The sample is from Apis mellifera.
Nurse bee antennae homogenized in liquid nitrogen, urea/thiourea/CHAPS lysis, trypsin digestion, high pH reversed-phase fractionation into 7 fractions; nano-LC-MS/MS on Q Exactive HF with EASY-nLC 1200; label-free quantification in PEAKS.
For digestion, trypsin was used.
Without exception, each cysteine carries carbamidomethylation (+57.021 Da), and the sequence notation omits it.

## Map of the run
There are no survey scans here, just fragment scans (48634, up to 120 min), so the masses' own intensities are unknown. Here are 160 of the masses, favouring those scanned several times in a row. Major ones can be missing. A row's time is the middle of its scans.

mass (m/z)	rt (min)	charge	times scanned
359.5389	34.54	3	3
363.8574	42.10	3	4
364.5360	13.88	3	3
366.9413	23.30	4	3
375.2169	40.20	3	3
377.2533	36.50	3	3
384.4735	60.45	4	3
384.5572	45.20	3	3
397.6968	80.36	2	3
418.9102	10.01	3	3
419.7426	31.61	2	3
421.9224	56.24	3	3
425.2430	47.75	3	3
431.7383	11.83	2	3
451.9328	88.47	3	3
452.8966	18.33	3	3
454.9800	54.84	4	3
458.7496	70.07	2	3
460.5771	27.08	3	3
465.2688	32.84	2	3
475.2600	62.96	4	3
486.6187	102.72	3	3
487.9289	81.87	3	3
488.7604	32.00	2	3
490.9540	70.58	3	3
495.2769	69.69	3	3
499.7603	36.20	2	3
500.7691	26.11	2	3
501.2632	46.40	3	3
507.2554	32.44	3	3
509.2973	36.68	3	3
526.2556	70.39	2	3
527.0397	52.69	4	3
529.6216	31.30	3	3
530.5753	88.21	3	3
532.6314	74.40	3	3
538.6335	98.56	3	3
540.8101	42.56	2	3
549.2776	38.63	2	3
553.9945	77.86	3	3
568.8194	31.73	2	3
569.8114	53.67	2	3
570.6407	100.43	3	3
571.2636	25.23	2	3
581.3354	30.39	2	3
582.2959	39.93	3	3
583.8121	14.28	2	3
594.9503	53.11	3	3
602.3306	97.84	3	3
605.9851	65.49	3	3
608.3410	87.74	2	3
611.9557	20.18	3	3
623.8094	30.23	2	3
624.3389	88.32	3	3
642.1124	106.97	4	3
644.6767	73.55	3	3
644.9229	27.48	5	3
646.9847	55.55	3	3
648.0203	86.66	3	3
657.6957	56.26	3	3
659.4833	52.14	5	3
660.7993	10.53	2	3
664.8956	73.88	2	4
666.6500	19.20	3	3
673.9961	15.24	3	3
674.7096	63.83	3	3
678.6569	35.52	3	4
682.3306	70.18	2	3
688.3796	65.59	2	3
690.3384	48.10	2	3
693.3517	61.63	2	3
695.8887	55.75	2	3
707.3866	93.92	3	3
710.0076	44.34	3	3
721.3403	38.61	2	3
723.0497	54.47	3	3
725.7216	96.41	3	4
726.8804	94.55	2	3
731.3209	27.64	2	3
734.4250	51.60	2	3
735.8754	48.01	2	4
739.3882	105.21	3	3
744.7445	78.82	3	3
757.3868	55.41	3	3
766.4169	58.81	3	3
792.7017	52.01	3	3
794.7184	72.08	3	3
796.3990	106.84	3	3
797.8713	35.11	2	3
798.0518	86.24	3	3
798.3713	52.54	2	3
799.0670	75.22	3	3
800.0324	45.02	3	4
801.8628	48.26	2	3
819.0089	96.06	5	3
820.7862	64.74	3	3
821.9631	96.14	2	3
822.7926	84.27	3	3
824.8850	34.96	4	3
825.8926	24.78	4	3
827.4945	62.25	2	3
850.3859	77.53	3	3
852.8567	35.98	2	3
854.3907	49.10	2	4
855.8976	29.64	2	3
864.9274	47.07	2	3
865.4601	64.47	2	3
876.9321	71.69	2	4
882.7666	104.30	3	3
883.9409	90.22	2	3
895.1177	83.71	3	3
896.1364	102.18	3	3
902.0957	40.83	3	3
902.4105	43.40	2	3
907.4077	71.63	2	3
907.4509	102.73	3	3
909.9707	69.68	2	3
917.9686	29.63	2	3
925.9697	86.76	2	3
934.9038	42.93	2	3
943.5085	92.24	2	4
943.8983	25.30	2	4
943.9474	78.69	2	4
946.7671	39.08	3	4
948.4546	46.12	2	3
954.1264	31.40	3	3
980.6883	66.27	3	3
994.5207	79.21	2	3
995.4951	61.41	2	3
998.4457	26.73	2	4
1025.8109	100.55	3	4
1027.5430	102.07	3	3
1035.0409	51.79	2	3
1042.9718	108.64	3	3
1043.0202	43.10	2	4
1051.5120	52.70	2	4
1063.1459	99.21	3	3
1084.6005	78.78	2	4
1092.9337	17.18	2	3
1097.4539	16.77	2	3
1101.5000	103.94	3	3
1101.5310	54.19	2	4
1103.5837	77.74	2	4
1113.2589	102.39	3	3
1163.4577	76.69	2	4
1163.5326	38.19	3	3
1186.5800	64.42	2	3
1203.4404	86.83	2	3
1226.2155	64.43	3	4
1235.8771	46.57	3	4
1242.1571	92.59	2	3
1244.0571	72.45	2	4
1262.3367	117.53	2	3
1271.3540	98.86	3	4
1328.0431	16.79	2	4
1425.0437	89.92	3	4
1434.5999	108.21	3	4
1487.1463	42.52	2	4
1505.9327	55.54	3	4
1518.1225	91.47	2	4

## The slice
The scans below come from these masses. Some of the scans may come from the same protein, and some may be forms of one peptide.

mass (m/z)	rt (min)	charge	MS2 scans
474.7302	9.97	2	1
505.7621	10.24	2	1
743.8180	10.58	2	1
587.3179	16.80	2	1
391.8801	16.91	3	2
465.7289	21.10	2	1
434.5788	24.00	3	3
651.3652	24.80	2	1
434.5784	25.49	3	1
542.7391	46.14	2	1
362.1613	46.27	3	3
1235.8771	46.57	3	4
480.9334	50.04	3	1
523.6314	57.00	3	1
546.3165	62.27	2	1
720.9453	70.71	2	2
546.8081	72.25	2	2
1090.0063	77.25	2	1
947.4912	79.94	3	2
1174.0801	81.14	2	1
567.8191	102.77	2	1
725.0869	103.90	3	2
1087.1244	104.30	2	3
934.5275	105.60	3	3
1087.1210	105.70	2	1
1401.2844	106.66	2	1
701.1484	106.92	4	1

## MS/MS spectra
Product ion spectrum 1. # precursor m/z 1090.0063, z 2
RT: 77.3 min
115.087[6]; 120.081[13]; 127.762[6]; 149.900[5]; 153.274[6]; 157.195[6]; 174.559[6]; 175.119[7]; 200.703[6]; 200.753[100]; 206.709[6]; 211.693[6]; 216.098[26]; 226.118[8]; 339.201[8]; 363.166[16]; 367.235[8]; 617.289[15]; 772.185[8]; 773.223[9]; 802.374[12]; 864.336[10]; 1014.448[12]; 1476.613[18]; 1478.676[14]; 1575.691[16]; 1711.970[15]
Shortlist:
  SQFLQVFNNSPDETSFYR [90%]
Matched peaks: y1 at 175.119 | y6 at 802.374 | y8 at 1014.448 | y12 at 1476.613 | y13 at 1575.691 | b2 at 216.098 | b3 at 363.166 | imm(F) at 120.081

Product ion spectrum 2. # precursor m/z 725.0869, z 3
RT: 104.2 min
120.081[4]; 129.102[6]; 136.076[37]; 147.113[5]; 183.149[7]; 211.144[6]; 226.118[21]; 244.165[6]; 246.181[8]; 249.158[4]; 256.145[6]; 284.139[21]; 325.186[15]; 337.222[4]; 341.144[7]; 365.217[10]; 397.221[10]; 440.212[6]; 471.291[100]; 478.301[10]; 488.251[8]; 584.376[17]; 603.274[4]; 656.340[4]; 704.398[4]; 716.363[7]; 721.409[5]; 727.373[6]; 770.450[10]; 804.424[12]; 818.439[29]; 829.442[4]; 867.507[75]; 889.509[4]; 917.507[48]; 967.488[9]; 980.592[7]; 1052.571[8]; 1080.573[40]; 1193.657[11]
Shortlist:
  LPPGLPENVYILPWIPQVK [99%]
Matched peaks: y1 at 147.113 | y2 at 246.181 | y4 at 471.291 | y5 at 584.376 | y6 at 770.450 | y7 at 867.507 | y8 at 980.592 | b2 at 211.144 | b4 at 365.217 | b5 at 478.301 | b7 at 704.398 | b8 at 818.439 | b9 at 917.507 | b10 at 1080.573 | b11 at 1193.657 | y1-H2O at 129.102 | a2 at 183.149 | a4 at 337.222 | a9 at 889.509 | a10 at 1052.571 | internal PQ at 226.118 | internal PW-CO at 256.145 | internal PW at 284.139 | internal PQV at 325.186 | internal PEN at 341.144 | internal LPW at 397.221 | internal PENV at 440.212 | internal PENVY at 603.274 | internal PENVYI at 716.363 | imm(Y) at 136.076

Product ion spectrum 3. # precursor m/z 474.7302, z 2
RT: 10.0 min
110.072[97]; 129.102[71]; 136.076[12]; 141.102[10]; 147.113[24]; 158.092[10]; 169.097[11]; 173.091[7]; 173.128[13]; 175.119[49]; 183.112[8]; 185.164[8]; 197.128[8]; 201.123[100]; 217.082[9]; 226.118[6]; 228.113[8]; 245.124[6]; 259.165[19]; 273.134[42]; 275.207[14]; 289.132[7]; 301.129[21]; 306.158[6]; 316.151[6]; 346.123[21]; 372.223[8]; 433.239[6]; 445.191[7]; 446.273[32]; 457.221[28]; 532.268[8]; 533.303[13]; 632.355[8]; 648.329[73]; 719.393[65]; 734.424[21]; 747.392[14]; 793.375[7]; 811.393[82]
Shortlist:
  HYDSLASR [90%]
  HYSDLASR [10%]
The evidence is split between these peptides.
Matched peaks, assuming the first: y1 at 175.119 | y4 at 446.273 | y5 at 533.303 | y6 at 648.329 | y7 at 811.393 | b2 at 301.129 | y1-NH3 at 158.092 | y2-NH3 at 245.124 | y6-NH3 2+ at 316.151 | y7-H2O at 793.375 | a2 at 273.134 | internal SL-CO at 173.128 | internal SL-H2O at 183.112 | internal SL at 201.123 | imm(H) at 110.072 | imm(Y) at 136.076

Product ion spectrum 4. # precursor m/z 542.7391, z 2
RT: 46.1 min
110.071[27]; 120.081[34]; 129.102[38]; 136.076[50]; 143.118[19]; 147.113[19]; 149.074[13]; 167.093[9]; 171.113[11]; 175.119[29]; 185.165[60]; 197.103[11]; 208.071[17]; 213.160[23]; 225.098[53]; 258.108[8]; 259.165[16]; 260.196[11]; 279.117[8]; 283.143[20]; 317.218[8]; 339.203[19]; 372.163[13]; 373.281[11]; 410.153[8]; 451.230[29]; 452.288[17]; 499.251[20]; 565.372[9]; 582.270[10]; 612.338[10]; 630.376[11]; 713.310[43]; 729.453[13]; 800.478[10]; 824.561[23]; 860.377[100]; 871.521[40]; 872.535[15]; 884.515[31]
Shortlist:
  SHFMMFER [99%]
Matched peaks: y1 at 175.119 | y3 at 451.230 | y4 at 582.270 | y5 at 713.310 | y6 at 860.377 | b2 at 225.098 | b3 at 372.163 | a2 at 197.103 | internal FMM at 410.153 | imm(H) at 110.071 | imm(F) at 120.081

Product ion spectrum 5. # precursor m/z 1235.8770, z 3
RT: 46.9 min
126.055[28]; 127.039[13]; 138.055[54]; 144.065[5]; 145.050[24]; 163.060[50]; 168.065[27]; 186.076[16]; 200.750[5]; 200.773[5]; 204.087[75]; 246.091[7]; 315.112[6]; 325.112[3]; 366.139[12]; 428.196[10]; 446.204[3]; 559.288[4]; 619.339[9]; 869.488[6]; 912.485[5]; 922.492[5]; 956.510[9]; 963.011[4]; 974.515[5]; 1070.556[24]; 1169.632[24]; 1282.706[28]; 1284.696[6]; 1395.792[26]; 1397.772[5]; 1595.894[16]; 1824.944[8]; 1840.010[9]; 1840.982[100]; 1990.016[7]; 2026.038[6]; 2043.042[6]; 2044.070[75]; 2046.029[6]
Shortlist:
  N(HexNAc2Hex9)MSIILVNSHISTNGIK [90%]
Matched peaks: y6 at 619.339 | y8 at 869.488 | y9 at 956.510 | y10 at 1070.556 | y11 at 1169.632 | y12 at 1282.706 | y13 at 1395.792 | y15 at 1595.894 | b2 at 246.091 | b4 at 446.204 | b5 at 559.288 | b3-H2O at 315.112 | b4-H2O at 428.196 | HexNAc fragment at 138.055 | HexNAc fragment at 144.065 | HexNAc-2H2O at 168.065 | HexNAc-H2O at 186.076 | HexNAc at 204.087 | HexHexNAc at 366.139 | Y0 at 1840.982 | Y1 at 2044.070

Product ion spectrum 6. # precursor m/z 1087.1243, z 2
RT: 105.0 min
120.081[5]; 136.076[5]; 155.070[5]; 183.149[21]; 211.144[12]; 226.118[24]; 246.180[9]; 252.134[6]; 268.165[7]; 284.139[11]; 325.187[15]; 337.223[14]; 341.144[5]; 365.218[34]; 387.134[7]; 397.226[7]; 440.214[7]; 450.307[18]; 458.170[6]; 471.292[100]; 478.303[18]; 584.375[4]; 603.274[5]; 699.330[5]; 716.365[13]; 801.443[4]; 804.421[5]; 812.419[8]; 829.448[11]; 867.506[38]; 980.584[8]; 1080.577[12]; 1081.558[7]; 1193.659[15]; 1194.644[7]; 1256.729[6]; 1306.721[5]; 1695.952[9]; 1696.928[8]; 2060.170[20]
The same neutral mass as scan 2, at another charge. The peaks in common include scan 2's b5, b10, b11, y2, y4, y5, y7 and y8.
Shortlist:
  LPPGLPENVYILPWIPQVK [99%]
Matched peaks: y2 at 246.180 | y4 at 471.292 | y5 at 584.375 | y7 at 867.506 | y8 at 980.584 | y10 at 1256.729 | y14 at 1695.952 | y18 at 2060.170 | b2 at 211.144 | b4 at 365.218 | b5 at 478.303 | b10 at 1080.577 | b11 at 1193.659 | b12 at 1306.721 | a2 at 183.149 | a4 at 337.223 | a5 at 450.307 | internal PQ at 226.118 | internal PPG at 252.134 | internal PGL at 268.165 | internal PW at 284.139 | internal PQV at 325.187 | internal PEN at 341.144 | internal LPW at 397.226 | internal PENV at 440.214 | internal PENVY at 603.274 | internal PENVYI at 716.365 | imm(Y) at 136.076

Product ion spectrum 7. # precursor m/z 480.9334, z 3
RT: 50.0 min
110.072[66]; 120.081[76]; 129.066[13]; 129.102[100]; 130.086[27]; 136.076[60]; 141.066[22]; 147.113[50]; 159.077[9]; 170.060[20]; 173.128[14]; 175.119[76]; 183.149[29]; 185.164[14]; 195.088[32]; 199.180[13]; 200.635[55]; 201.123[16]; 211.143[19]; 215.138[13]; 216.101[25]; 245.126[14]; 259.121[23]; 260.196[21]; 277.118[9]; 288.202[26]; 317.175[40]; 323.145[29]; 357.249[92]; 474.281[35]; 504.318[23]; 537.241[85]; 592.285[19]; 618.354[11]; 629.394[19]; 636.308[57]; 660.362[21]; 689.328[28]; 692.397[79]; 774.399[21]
Shortlist:
  GHQVDVISTFPLK [99%]
Matched peaks: y1 at 147.113 | y2 at 260.196 | y3 at 357.249 | y4 at 504.318 | y6 at 692.397 | b2 at 195.088 | b3 at 323.145 | b5 at 537.241 | b6 at 636.308 | y1-H2O at 129.102 | y1-NH3 at 130.086 | internal IS-CO at 173.128 | internal PL-CO at 183.149 | internal IS at 201.123 | internal PL at 211.143 | internal FP at 245.126 | imm(H) at 110.072 | imm(F) at 120.081

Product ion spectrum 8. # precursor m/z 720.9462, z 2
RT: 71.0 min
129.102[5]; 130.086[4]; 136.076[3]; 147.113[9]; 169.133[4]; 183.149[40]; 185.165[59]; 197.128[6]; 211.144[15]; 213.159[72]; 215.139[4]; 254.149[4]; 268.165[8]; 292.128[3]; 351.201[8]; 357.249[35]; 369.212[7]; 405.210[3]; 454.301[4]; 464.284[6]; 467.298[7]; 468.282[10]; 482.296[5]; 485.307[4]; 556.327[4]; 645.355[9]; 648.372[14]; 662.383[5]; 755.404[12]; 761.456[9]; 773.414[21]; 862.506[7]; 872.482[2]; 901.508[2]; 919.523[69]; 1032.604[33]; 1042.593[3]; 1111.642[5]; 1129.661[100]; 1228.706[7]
Shortlist:
  LVVPLGTLYQPIK [99%]
Matched peaks: y1 at 147.113 | y3 at 357.249 | y4 at 485.307 | y5 at 648.372 | y6 at 761.456 | y7 at 862.506 | y8 at 919.523 | y9 at 1032.604 | y10 at 1129.661 | b2 at 213.159 | y1-H2O at 129.102 | y1-NH3 at 130.086 | y4-H2O at 467.298 | y4-NH3 at 468.282 | y8-H2O at 901.508 | y10-H2O at 1111.642 | y10-H2O 2+ at 556.327 | a2 at 185.165 | internal VP-CO at 169.133 | internal PL-CO at 183.149 | internal VP at 197.128 | internal PL at 211.144 | internal TL at 215.139 | internal PLG at 268.165 | internal YQ at 292.128 | internal PLGT at 369.212 | internal LYQ at 405.210 | internal PLGTL at 482.296 | internal PLGTLY at 645.355 | imm(Y) at 136.076

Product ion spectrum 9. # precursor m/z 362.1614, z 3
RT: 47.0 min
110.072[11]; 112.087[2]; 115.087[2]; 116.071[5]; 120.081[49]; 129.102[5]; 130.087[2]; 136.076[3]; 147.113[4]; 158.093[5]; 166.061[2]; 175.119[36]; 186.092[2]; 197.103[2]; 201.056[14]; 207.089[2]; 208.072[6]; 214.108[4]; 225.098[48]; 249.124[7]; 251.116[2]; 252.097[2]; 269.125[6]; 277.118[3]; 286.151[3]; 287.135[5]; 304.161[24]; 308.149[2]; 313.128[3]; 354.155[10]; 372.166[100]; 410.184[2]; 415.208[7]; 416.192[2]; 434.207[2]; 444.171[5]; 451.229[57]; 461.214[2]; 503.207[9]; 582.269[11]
Same neutral mass as scan 4, in a different charge state. The peaks in common include that scan's b2, b3, y1, y3 and y4.
Shortlist:
  SHFMMFER [99%]
Matched peaks: y1 at 175.119 | y2 at 304.161 | y3 at 451.229 | y4 at 582.269 | b2 at 225.098 | b3 at 372.166 | b4 at 503.207 | y1-NH3 at 158.093 | y2-H2O at 286.151 | y2-NH3 at 287.135 | y3-NH3 at 434.207 | b2-H2O at 207.089 | b3-H2O at 354.155 | a2 at 197.103 | internal FE-CO at 249.124 | internal FE at 277.118 | imm(H) at 110.072 | imm(R-NH3) at 112.087 | imm(F) at 120.081

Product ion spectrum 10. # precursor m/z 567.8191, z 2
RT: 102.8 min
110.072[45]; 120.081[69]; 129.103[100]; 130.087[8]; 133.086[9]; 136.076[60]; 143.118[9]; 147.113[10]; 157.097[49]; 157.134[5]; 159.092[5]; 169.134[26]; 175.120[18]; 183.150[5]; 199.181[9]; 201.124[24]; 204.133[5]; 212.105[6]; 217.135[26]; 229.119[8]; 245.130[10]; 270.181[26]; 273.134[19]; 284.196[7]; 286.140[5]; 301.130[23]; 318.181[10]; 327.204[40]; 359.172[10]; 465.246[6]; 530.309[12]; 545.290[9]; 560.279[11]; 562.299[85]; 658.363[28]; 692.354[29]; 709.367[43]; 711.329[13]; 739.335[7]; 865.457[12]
Shortlist:
  (carb)-ILGVFPFNGK [90%]
Matched peaks: y1 at 147.113 | y2 at 204.133 | y3 at 318.181 | y4 at 465.246 | y5 at 562.299 | y6 at 709.367 | y8 at 865.457 | b1 at 157.097 | b2 at 270.181 | b3 at 327.204 | y1-NH3 at 130.087 | a1 at 129.103 | internal FP-CO at 217.135 | internal FP at 245.130 | internal PFN at 359.172 | imm(F) at 120.081

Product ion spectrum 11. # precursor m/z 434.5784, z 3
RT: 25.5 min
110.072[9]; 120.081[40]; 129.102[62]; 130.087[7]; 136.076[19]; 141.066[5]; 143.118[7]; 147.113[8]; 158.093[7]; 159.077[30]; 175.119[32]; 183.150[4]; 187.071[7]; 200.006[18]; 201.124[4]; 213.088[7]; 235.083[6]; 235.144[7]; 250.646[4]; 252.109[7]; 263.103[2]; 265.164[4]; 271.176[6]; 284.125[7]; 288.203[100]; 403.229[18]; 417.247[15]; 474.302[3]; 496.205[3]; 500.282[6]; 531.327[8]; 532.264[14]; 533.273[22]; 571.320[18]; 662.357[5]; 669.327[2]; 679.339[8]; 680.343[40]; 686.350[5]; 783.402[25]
Shortlist:
  KYVKPDAPDIR [99%]
Matched peaks: y1 at 175.119 | y2 at 288.203 | y3 at 403.229 | y4 at 500.282 | y4 2+ at 250.646 | y5 at 571.320 | y6 at 686.350 | y7 at 783.402 | y1-NH3 at 158.093 | y2-NH3 at 271.176 | y6-NH3 at 669.327 | internal DA-CO at 159.077 | internal DA at 187.071 | internal PD at 213.088 | internal PDA at 284.125 | internal PDAPD at 496.205 | imm(Y) at 136.076

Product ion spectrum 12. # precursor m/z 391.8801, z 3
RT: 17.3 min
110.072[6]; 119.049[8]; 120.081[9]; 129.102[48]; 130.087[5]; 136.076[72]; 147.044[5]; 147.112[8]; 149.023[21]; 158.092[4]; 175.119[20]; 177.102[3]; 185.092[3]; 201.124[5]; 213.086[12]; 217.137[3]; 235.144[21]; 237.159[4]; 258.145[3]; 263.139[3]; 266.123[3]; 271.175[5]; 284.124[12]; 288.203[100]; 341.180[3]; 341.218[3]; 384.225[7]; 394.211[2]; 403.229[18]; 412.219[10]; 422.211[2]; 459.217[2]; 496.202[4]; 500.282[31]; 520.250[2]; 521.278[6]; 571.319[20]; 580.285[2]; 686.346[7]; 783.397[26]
Relative to scan 11, this peptide measures about 128.09 Da lighter. Recurring here: that scan's y1, y2, y3, y4, y5, y6 and y7.
Shortlist:
  YVKPDAPDIR [99%]
Matched peaks: y1 at 175.119 | y2 at 288.203 | y3 at 403.229 | y4 at 500.282 | y5 at 571.319 | y6 at 686.346 | y7 at 783.397 | b2 at 263.139 | y1-NH3 at 158.092 | y2-NH3 at 271.175 | a2 at 235.144 | internal PD-CO at 185.092 | internal PD at 213.086 | internal PDA at 284.124 | internal KPD at 341.180 | internal KPDA at 412.219 | internal PDAPD at 496.202 | imm(Y) at 136.076

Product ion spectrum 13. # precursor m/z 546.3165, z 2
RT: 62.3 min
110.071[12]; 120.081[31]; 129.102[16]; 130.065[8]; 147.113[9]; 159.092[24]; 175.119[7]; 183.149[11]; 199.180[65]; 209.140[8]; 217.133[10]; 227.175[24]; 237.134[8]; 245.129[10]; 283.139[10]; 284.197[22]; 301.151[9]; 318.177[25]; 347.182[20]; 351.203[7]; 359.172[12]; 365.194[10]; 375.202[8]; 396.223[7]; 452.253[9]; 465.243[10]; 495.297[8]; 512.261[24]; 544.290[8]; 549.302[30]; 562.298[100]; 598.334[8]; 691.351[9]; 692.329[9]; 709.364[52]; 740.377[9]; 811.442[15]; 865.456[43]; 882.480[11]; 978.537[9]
Compared with scan 10, this peptide measures about 43.01 Da lighter. The peaks in common include scan 10's y1, y3, y4, y5, y6 and y8. Shifted by that mass: that scan's b2 to 227.175, b3 to 284.197.
Shortlist:
  ILGVFPFNGK [99%]
Matched peaks: y1 at 147.113 | y3 at 318.177 | y4 at 465.243 | y5 at 562.298 | y6 at 709.364 | y8 at 865.456 | y9 at 978.537 | b2 at 227.175 | b3 at 284.197 | y1-H2O at 129.102 | y3-NH3 at 301.151 | a2 at 199.180 | internal FP-CO at 217.133 | internal FP at 245.129 | internal PFN at 359.172 | imm(F) at 120.081

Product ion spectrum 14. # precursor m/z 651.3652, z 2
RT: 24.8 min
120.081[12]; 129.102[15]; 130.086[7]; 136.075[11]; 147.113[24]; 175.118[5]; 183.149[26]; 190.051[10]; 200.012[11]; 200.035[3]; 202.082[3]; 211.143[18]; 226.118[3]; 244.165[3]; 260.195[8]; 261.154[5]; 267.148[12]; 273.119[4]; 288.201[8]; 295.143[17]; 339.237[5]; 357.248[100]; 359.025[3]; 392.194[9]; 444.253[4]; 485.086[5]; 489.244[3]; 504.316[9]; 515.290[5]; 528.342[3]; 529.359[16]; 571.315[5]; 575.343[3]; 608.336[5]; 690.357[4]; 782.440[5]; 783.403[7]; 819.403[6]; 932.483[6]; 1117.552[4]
Same neutral mass as scan 11, in a different charge state. The peaks in common include scan 11's y1, y2, y5 and y7.
Shortlist:
  KYVKPDAPDIR [90%]
Matched peaks: y1 at 175.118 | y2 at 288.201 | y5 at 571.315 | y7 at 783.403 | imm(Y) at 136.075

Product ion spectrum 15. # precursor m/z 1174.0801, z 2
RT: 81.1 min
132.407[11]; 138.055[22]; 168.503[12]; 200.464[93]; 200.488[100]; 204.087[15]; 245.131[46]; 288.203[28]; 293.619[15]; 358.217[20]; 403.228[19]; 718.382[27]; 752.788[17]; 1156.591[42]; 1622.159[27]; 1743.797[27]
Shortlist:
  IMLFVGGPCSQ(deam)GPGQVVTDDLR [65%]
  IMLFVGGPCSQGPGQVVTDDLR as its M+1 isotope [20%]
The 1 Da shift has two readings: isotope or deamidation.
Matched peaks, assuming the first: y2 at 288.203 | y3 at 403.228 | y11 at 1156.591 | y17 at 1743.797 | b2 at 245.131 | b3 at 358.217 | b7 at 718.382

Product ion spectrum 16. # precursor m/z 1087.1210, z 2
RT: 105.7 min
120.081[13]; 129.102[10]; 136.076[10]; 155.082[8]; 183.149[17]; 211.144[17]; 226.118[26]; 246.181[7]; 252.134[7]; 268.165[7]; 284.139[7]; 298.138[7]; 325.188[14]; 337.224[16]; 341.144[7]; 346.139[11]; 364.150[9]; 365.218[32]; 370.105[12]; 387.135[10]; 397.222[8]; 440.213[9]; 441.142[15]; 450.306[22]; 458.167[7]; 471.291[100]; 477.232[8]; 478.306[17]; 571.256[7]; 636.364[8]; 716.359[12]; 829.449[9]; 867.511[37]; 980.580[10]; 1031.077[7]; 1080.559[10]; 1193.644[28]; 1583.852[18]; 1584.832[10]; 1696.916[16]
The same precursor as scan 6. The peaks in common include scan 6's b4, b5, b10, b11, y2, y4, y7 and y8.
Shortlist:
  LPPGLPENVYILPWIPQVK [90%]
Matched peaks: y2 at 246.181 | y4 at 471.291 | y7 at 867.511 | y8 at 980.580 | b2 at 211.144 | b4 at 365.218 | b5 at 478.306 | b10 at 1080.559 | b11 at 1193.644 | y1-H2O at 129.102 | a2 at 183.149 | a4 at 337.224 | a5 at 450.306 | internal PG at 155.082 | internal PQ at 226.118 | internal PPG at 252.134 | internal PGL at 268.165 | internal PW at 284.139 | internal PQV at 325.188 | internal PEN at 341.144 | internal LPW at 397.222 | internal PENV at 440.213 | internal PENVYI at 716.359 | imm(Y) at 136.076

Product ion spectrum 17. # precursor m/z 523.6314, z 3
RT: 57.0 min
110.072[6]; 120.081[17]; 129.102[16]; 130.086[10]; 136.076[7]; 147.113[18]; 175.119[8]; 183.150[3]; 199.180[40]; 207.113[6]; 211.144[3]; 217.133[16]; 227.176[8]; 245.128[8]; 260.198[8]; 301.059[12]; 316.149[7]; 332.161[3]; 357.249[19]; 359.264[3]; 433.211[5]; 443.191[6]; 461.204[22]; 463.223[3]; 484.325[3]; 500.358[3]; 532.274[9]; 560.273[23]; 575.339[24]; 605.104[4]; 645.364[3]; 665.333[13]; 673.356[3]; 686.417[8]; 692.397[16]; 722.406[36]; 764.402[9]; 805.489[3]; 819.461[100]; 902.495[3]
Against scan 7, the neutral mass is about 128.09 Da heavier. Shared peaks include that scan's y1, y2, y3 and y6. Shifted by that mass: that scan's b5 to 665.333 (b6 here), b6 to 764.402 (b7 here).
Shortlist:
  KGHQVDVISTFPLK [90%]
Matched peaks: y1 at 147.113 | y2 at 260.198 | y3 at 357.249 | y6 at 692.397 | y7 at 805.489 | b6 at 665.333 | b7 at 764.402 | y1-H2O at 129.102 | y1-NH3 at 130.086 | internal STFP at 433.211 | imm(H) at 110.072 | imm(F) at 120.081

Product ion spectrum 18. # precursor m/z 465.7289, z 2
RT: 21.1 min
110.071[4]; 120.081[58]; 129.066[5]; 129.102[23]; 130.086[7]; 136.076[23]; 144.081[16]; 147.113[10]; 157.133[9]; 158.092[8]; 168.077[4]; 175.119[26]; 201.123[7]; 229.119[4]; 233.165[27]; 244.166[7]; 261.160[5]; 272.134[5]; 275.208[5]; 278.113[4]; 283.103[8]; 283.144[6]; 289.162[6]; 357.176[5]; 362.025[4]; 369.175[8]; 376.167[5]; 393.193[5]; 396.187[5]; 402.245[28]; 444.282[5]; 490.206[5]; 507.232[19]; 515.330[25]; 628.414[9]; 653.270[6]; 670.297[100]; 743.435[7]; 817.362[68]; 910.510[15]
Shortlist:
  IFYNSMR [99%]
Matched peaks: y1 at 175.119 | y3 at 393.193 | y4 at 507.232 | y5 at 670.297 | y6 at 817.362 | b2 at 261.160 | y1-NH3 at 158.092 | y3-NH3 at 376.167 | y4-NH3 at 490.206 | y5-NH3 at 653.270 | a2 at 233.165 | internal YN at 278.113 | imm(F) at 120.081 | imm(Y) at 136.076
Apparently also in the isolation window: QGDLLLNR (2+), giving y2 at 289.162 | y3 at 402.245 | y4 at 515.330 | y5 at 628.414 | y6 at 743.435

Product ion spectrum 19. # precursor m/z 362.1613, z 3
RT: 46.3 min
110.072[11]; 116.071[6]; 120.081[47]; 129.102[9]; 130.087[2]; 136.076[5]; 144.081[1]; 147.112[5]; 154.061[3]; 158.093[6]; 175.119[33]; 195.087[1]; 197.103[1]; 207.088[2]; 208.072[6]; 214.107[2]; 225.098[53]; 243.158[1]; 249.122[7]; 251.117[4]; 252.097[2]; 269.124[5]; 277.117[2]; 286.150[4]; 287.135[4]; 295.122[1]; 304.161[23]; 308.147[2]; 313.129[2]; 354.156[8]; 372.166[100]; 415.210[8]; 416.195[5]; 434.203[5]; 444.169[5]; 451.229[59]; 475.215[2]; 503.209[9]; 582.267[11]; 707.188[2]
Same precursor as scan 9. Shared peaks include scan 9's b2, b3, b4, y1, y2, y3 and y4.
Shortlist:
  SHFMMFER [99%]
Matched peaks: y1 at 175.119 | y2 at 304.161 | y3 at 451.229 | y4 at 582.267 | b2 at 225.098 | b3 at 372.166 | b4 at 503.209 | y1-NH3 at 158.093 | y2-H2O at 286.150 | y2-NH3 at 287.135 | y3-NH3 at 434.203 | b2-H2O at 207.088 | b3-H2O at 354.156 | a2 at 197.103 | a4 at 475.215 | internal FE-CO at 249.122 | internal FE at 277.117 | imm(H) at 110.072 | imm(F) at 120.081

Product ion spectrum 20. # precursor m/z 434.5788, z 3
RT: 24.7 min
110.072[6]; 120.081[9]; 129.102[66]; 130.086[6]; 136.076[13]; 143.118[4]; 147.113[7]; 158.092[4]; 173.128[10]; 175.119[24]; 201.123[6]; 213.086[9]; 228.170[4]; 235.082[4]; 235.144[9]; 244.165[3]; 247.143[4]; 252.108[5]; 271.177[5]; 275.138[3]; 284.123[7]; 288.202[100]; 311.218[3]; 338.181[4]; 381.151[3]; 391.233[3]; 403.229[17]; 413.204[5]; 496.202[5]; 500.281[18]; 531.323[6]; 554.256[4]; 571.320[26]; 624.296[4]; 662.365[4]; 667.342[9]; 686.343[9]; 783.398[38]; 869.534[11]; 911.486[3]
Same precursor as scan 11. Recurring here: that scan's y1, y2, y3, y4, y5, y6 and y7.
Shortlist:
  KYVKPDAPDIR [99%]
Matched peaks: y1 at 175.119 | y2 at 288.202 | y3 at 403.229 | y4 at 500.281 | y5 at 571.320 | y6 at 686.343 | y7 at 783.398 | y8 at 911.486 | b3 at 391.233 | y1-NH3 at 158.092 | y2-NH3 at 271.177 | b2-NH3 at 275.138 | internal PD at 213.086 | internal VK at 228.170 | internal PDA at 284.123 | internal PDAPD at 496.202 | imm(Y) at 136.076

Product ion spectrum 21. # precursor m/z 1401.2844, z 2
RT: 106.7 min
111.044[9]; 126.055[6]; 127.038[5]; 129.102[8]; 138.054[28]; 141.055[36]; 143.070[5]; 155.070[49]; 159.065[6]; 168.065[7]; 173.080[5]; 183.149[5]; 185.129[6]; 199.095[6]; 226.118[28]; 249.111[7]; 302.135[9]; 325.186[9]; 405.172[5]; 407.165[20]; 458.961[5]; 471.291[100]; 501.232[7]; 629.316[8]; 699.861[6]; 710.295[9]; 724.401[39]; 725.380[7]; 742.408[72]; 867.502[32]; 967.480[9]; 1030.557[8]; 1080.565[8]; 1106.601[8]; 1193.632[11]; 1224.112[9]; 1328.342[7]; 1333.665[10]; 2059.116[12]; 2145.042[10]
Relative to scan 2, the neutral mass is about 628.32 Da heavier. Recurring here: that scan's y4 and y7. Moved by the same mass: that scan's b5 to 1106.601 (b11 here).
Shortlist:
  IANSDKLPPGLPENVYILPWIPQVK [90%]
Matched peaks: y4 at 471.291 | y7 at 867.502 | b2 at 185.129 | b5 at 501.232 | b6 at 629.316 | b7 at 742.408 | b11 at 1106.601 | y1-H2O at 129.102 | b7-H2O at 724.401 | b7-NH3 at 725.380 | internal PQ at 226.118 | internal PQV at 325.186

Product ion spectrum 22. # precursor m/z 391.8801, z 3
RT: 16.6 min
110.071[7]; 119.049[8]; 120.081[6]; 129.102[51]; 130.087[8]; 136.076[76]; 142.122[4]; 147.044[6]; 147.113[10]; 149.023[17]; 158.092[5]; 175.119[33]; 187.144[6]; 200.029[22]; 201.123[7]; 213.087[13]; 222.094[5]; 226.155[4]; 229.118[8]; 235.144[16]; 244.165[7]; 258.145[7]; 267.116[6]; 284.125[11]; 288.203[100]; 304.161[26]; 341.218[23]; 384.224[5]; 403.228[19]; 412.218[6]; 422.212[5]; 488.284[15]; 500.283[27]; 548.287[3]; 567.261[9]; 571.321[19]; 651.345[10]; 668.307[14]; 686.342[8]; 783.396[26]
Same precursor as scan 12. Recurring here: that scan's y1, y2, y3, y4, y5, y6 and y7.
Shortlist:
  YVKPDAPDIR [99%]
Matched peaks: y1 at 175.119 | y2 at 288.203 | y3 at 403.228 | y4 at 500.283 | y5 at 571.321 | y6 at 686.342 | y7 at 783.396 | b4 at 488.284 | y1-NH3 at 158.092 | a2 at 235.144 | internal DI-CO at 201.123 | internal PD at 213.087 | internal KP at 226.155 | internal DI at 229.118 | internal PDA at 284.125 | internal KPDA at 412.218 | imm(Y) at 136.076

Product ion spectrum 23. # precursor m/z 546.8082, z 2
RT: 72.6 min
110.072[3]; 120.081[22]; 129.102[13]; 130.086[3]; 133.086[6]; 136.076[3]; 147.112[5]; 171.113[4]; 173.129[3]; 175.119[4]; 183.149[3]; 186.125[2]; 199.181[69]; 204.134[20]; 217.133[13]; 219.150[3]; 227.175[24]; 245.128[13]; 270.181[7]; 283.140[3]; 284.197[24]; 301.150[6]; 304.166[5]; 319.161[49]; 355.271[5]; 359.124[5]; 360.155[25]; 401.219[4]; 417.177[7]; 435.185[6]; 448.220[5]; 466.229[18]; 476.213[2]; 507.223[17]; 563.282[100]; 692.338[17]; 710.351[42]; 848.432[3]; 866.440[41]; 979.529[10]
Against scan 13, the neutral mass is about 0.98 Da heavier. Shared peaks include scan 13's b2, b3 and y1. Shifted by that mass: that scan's y3 to 319.161, y4 to 466.229, y5 to 563.282, y6 to 710.351, y8 to 866.440.
Shortlist:
  ILGVFPFN(deam)GK [98%]
Matched peaks: y1 at 147.112 | y2 at 204.134 | y3 at 319.161 | y4 at 466.229 | y5 at 563.282 | y6 at 710.351 | y8 at 866.440 | y9 at 979.529 | b2 at 227.175 | b3 at 284.197 | y1-H2O at 129.102 | y1-NH3 at 130.086 | y2-H2O at 186.125 | y3-H2O at 301.150 | y4-H2O at 448.220 | a2 at 199.181 | internal LG at 171.113 | internal FP-CO at 217.133 | internal FP at 245.128 | internal LGV at 270.181 | internal GVF at 304.166 | internal PFN(deam) at 360.155 | internal GVFP at 401.219 | internal PFN(deam)G at 417.177 | internal FPFN(deam) at 507.223 | imm(F) at 120.081

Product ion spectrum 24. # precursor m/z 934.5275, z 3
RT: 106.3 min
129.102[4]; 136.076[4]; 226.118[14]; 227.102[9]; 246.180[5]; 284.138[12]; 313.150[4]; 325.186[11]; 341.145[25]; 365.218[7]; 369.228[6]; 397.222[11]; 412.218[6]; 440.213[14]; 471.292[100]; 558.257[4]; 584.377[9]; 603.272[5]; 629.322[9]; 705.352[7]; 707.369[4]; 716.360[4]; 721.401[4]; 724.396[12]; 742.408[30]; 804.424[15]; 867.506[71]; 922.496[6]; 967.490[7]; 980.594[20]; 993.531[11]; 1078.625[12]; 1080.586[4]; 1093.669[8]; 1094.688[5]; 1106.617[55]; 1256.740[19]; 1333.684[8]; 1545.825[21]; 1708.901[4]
Same neutral mass as scan 21, at another charge and at about the same time. Shared peaks include scan 21's b6, b7, b11, y4 and y7.
Shortlist:
  IANSDKLPPGLPENVYILPWIPQVK [90%]
Matched peaks: y2 at 246.180 | y4 at 471.292 | y5 at 584.377 | y7 at 867.506 | y8 at 980.594 | y9 at 1093.669 | y10 at 1256.740 | b6 at 629.322 | b7 at 742.408 | b10 at 993.531 | b11 at 1106.617 | b15 at 1545.825 | b16 at 1708.901 | y1-H2O at 129.102 | y19-NH3 2+ at 1078.625 | b7-H2O at 724.396 | internal PQ at 226.118 | internal PE at 227.102 | internal PW at 284.138 | internal PQV at 325.186 | internal PEN at 341.145 | internal LPPG at 365.218 | internal LPW at 397.222 | internal PENV at 440.213 | internal PENVY at 603.272 | internal PENVYI at 716.360 | internal PWIPQV at 721.401 | imm(Y) at 136.076

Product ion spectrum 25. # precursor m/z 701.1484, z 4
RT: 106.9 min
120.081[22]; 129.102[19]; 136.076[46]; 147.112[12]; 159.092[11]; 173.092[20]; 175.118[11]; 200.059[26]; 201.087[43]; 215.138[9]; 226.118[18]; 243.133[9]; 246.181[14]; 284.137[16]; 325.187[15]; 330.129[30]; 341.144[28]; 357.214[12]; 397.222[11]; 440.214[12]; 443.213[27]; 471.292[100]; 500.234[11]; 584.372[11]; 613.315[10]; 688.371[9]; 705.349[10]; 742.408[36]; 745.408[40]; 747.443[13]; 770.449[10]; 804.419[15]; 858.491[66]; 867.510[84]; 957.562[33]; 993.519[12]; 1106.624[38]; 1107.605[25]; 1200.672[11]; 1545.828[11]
The same neutral mass as scan 24, at another charge. The peaks in common include that scan's b7, b10, b11, b15, y2, y4, y5 and y7.
Shortlist:
  IANSDKLPPGLPENVYILPWIPQVK [90%]
Matched peaks: y1 at 147.112 | y2 at 246.181 | y4 at 471.292 | y5 at 584.372 | y6 at 770.449 | y7 at 867.510 | b7 at 742.408 | b10 at 993.519 | b11 at 1106.624 | b15 at 1545.828 | y1-H2O at 129.102 | y3-NH3 at 357.214 | internal PQ at 226.118 | internal PW at 284.137 | internal PQV at 325.187 | internal PEN at 341.144 | internal LPW at 397.222 | internal PENV at 440.214 | imm(Y) at 136.076 | imm(W) at 159.092

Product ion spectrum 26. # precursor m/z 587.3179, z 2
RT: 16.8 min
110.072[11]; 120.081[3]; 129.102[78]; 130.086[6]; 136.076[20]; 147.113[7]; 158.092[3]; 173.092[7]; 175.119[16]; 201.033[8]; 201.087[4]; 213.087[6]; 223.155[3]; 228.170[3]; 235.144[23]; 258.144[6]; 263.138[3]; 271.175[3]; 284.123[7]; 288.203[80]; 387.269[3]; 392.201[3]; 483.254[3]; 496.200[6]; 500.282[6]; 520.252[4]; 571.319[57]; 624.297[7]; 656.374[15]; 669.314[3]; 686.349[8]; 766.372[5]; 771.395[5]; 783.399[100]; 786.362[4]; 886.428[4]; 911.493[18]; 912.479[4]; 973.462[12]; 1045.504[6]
The same neutral mass as scan 12, at another charge and at about the same time. The peaks in common include that scan's b2, y1, y2, y4, y5, y6 and y7.
Shortlist:
  YVKPDAPDIR [99%]
Matched peaks: y1 at 175.119 | y2 at 288.203 | y4 at 500.282 | y5 at 571.319 | y6 at 686.349 | y7 at 783.399 | y7 2+ at 392.201 | y8 at 911.493 | b2 at 263.138 | b7 at 771.395 | b8 at 886.428 | y1-NH3 at 158.092 | y2-NH3 at 271.175 | y4-NH3 at 483.254 | y6-NH3 at 669.314 | y7-NH3 at 766.372 | a2 at 235.144 | internal PD at 213.087 | internal VK at 228.170 | internal PDA at 284.123 | internal PDAPD at 496.200 | imm(Y) at 136.076

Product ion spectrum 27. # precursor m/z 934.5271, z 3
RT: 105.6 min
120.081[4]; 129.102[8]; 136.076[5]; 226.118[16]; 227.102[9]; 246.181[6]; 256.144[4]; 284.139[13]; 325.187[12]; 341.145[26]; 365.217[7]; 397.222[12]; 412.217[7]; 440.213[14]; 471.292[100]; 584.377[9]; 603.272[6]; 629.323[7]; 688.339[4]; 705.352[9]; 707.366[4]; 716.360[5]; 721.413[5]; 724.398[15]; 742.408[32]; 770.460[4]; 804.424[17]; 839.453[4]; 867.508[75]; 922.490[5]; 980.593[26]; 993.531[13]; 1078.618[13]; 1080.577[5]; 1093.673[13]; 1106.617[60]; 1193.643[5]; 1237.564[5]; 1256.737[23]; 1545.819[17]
Same precursor as scan 24. Recurring here: scan 24's b15, y2, y4, y5, y7, y8, y9 and y10.
Shortlist:
  IANSDKLPPGLPENVYILPWIPQVK [99%]
Matched peaks: y2 at 246.181 | y4 at 471.292 | y5 at 584.377 | y6 at 770.460 | y7 at 867.508 | y8 at 980.593 | y9 at 1093.673 | y10 at 1256.737 | b6 at 629.323 | b7 at 742.408 | b8 at 839.453 | b10 at 993.531 | b11 at 1106.617 | b15 at 1545.819 | y1-H2O at 129.102 | y19-NH3 2+ at 1078.618 | b7-H2O at 724.398 | internal PQ at 226.118 | internal PE at 227.102 | internal PW-CO at 256.144 | internal PW at 284.139 | internal PQV at 325.187 | internal PEN at 341.145 | internal LPPG at 365.217 | internal LPW at 397.222 | internal PENV at 440.213 | internal PENVY at 603.272 | internal PENVYI at 716.360 | imm(Y) at 136.076

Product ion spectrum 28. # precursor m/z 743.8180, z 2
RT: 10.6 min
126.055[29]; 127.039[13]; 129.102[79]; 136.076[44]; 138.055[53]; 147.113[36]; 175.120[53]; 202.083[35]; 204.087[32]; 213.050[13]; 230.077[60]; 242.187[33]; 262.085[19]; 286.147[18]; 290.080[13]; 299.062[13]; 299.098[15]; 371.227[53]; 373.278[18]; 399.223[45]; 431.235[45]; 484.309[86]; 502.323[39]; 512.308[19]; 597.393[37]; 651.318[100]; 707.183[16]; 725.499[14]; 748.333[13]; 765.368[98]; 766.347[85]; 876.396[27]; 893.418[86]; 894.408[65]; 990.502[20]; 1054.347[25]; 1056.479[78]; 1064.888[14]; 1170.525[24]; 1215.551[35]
Shortlist:
  NDSNYQNGYQQR [99%]
Matched peaks: y1 at 175.120 | y3 at 431.235 | y5 at 651.318 | y6 at 765.368 | y7 at 893.418 | y8 at 1056.479 | y9 at 1170.525 | b2 at 230.077 | y2-NH3 at 286.147 | y6-NH3 at 748.333 | y7-NH3 at 876.396 | b2-NH3 at 213.050 | b3-H2O at 299.098 | a2 at 202.083 | imm(Y) at 136.076

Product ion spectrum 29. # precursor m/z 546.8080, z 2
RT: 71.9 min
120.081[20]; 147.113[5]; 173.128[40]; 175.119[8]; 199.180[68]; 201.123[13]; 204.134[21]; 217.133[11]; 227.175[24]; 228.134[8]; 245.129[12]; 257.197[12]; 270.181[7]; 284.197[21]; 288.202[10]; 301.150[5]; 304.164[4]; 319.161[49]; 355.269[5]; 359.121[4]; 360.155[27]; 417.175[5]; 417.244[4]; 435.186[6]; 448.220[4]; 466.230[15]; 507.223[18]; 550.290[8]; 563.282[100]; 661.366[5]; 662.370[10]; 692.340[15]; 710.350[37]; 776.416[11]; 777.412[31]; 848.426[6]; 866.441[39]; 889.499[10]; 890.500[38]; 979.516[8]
Same precursor as scan 23. The peaks in common include that scan's y1, y2, y3, y4, y5, y6, y8 and y9.
Shortlist:
  ILGVFPFN(deam)GK [98%]
Matched peaks: y1 at 147.113 | y2 at 204.134 | y3 at 319.161 | y4 at 466.230 | y5 at 563.282 | y6 at 710.350 | y8 at 866.441 | y9 at 979.516 | b2 at 227.175 | b3 at 284.197 | y3-H2O at 301.150 | y4-H2O at 448.220 | a2 at 199.180 | internal FP-CO at 217.133 | internal FP at 245.129 | internal LGV at 270.181 | internal GVF at 304.164 | internal PFN(deam) at 360.155 | internal PFN(deam)G at 417.175 | internal FPFN(deam) at 507.223 | imm(F) at 120.081

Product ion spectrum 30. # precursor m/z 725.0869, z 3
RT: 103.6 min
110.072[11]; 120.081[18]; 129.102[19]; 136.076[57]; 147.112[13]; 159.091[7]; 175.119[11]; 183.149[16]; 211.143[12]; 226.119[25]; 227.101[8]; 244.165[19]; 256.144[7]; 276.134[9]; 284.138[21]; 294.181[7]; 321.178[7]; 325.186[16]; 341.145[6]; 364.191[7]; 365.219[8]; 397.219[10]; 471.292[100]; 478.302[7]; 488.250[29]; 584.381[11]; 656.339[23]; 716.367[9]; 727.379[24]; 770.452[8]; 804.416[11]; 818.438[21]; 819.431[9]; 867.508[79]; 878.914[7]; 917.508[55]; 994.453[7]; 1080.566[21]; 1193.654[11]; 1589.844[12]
Same precursor as scan 2. The peaks in common include scan 2's b9, b10, b11, y1, y4, y5, y6 and y7.
Shortlist:
  LPPGLPENVYILPWIPQVK [99%]
Matched peaks: y1 at 147.112 | y4 at 471.292 | y5 at 584.381 | y6 at 770.452 | y7 at 867.508 | b2 at 211.143 | b4 at 365.219 | b5 at 478.302 | b8 at 818.438 | b9 at 917.508 | b10 at 1080.566 | b11 at 1193.654 | y1-H2O at 129.102 | a2 at 183.149 | internal PQ at 226.119 | internal PE at 227.101 | internal PW-CO at 256.144 | internal PW at 284.138 | internal PQV at 325.186 | internal PEN at 341.145 | internal LPW at 397.219 | imm(Y) at 136.076 | imm(W) at 159.091

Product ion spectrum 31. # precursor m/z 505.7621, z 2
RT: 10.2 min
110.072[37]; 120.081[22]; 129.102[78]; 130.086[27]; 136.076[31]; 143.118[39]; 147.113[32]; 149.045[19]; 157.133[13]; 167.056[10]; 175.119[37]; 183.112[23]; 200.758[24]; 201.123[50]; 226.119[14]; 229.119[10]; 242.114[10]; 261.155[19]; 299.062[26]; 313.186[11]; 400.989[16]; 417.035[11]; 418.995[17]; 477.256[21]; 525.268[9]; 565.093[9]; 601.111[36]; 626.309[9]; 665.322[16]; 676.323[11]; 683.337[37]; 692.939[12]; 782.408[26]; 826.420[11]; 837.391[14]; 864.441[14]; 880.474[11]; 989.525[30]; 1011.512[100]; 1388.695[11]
Shortlist:
  EVVGTTYNK [99%]
Matched peaks: y1 at 147.113 | y2 at 261.155 | y4 at 525.268 | y5 at 626.309 | y6 at 683.337 | y7 at 782.408 | b2 at 229.119 | y1-H2O at 129.102 | y1-NH3 at 130.086 | y6-H2O at 665.322 | y8-NH3 at 864.441 | a2 at 201.123 | imm(Y) at 136.076

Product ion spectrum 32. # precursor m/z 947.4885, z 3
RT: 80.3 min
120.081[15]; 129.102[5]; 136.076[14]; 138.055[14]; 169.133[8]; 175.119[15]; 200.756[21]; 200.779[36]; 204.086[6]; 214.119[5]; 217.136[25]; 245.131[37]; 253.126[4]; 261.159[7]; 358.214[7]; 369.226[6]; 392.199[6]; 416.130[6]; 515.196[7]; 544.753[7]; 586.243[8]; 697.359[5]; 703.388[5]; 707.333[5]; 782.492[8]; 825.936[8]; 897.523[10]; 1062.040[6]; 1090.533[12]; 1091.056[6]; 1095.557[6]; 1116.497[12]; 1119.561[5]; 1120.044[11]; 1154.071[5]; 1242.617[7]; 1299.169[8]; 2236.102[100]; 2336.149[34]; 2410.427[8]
Shortlist:
  IMLFVGGPCSQGPGQVVTDDLRQPIR [90%]
Matched peaks: y1 at 175.119 | y6 at 782.492 | y7 at 897.523 | y15 2+ at 825.936 | y19 2+ at 1062.040 | y20 2+ at 1090.533 | y22 at 2336.149 | b2 at 245.131 | b3 at 358.214 | a2 at 217.136 | internal VGG at 214.119 | internal MLF at 392.199 | imm(F) at 120.081

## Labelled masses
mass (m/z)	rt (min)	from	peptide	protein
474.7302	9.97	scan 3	HYDSLASR	Protein transport protein SEC23 (A0A7M7R4Z8)
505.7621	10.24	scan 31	EVVGTTYNK	Caprin homolog (A0A7M7R323)
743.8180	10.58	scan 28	NDSNYQNGYQQR	Caprin homolog (A0A7M7R323)
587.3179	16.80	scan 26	YVKPDAPDIR	UDP-glucuronosyltransferase 1-1 isoform X1 (A0A7M7ITZ0)
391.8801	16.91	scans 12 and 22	YVKPDAPDIR	UDP-glucuronosyltransferase 1-1 isoform X1 (A0A7M7ITZ0)
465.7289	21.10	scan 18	IFYNSMR	UDP-glucuronosyltransferase 1-1 isoform X1 (A0A7M7ITZ0)
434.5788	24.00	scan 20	KYVKPDAPDIR	UDP-glucuronosyltransferase 1-1 isoform X1 (A0A7M7ITZ0)
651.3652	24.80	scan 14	KYVKPDAPDIR	UDP-glucuronosyltransferase 1-1 isoform X1 (A0A7M7ITZ0)
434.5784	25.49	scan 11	KYVKPDAPDIR	UDP-glucuronosyltransferase 1-1 isoform X1 (A0A7M7ITZ0)
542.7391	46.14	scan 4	SHFMMFER	UDP-glucuronosyltransferase 1-1 isoform X1 (A0A7M7ITZ0)
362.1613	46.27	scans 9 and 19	SHFMMFER	UDP-glucuronosyltransferase 1-1 isoform X1 (A0A7M7ITZ0)
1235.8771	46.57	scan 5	N(HexNAc2Hex9)MSIILVNSHISTNGIK	UDP-glucuronosyltransferase 1-1 isoform X1 (A0A7M7ITZ0)
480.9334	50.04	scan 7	GHQVDVISTFPLK	UDP-glucuronosyltransferase 1-1 isoform X1 (A0A7M7ITZ0)
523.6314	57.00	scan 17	KGHQVDVISTFPLK	UDP-glucuronosyltransferase 1-1 isoform X1 (A0A7M7ITZ0)
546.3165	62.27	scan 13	ILGVFPFNGK	UDP-glucuronosyltransferase 1-1 isoform X1 (A0A7M7ITZ0)
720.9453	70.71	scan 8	LVVPLGTLYQPIK	Protein transport protein SEC23 (A0A7M7R4Z8)
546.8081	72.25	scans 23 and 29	ILGVFPFN(deam)GK	UDP-glucuronosyltransferase 1-1 isoform X1 (A0A7M7ITZ0)
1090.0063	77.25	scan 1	SQFLQVFNNSPDETSFYR	Protein transport protein SEC23 (A0A7M7R4Z8)
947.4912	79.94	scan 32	IMLFVGGPCSQGPGQVVTDDLRQPIR	Protein transport protein SEC23 (A0A7M7R4Z8)
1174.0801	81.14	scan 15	IMLFVGGPCSQ(deam)GPGQVVTDDLR (uncertain)	Protein transport protein SEC23 (A0A7M7R4Z8)
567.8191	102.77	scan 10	(carb)-ILGVFPFNGK	UDP-glucuronosyltransferase 1-1 isoform X1 (A0A7M7ITZ0)
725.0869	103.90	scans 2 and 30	LPPGLPENVYILPWIPQVK	UDP-glucuronosyltransferase 1-1 isoform X1 (A0A7M7ITZ0)
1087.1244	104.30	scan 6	LPPGLPENVYILPWIPQVK	UDP-glucuronosyltransferase 1-1 isoform X1 (A0A7M7ITZ0)
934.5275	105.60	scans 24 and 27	IANSDKLPPGLPENVYILPWIPQVK	UDP-glucuronosyltransferase 1-1 isoform X1 (A0A7M7ITZ0)
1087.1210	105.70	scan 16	LPPGLPENVYILPWIPQVK	UDP-glucuronosyltransferase 1-1 isoform X1 (A0A7M7ITZ0)
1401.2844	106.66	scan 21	IANSDKLPPGLPENVYILPWIPQVK	UDP-glucuronosyltransferase 1-1 isoform X1 (A0A7M7ITZ0)
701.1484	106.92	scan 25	IANSDKLPPGLPENVYILPWIPQVK	UDP-glucuronosyltransferase 1-1 isoform X1 (A0A7M7ITZ0)

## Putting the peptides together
- Scans 1, 3, 8, 15 and 32: 5 peptides of Protein transport protein SEC23 (408983, A0A7M7R4Z8). These scans cover residues 34-46, 289-314, 333-340 and 590-607 of its 775 residues.
- Scans 2, 4, 5, 6, 7, 9, 10, 11, 12, 13, 14, 16, 17, 18, 19, 20, 21, 22, 23, 24, 25, 26, 27, 29 and 30: 10 peptides of UDP-glucuronosyltransferase 1-1 isoform X1 (LOC107965199, A0A7M7ITZ0). These scans cover residues 21-38, 46-59, 220-230, 235-251, 309-315 and 326-350 of its 521 residues.
- Scans 28 and 31: 2 peptides of Caprin homolog (409086, A0A7M7R323). These scans cover residues 193-201 and 596-607 of its 668 residues.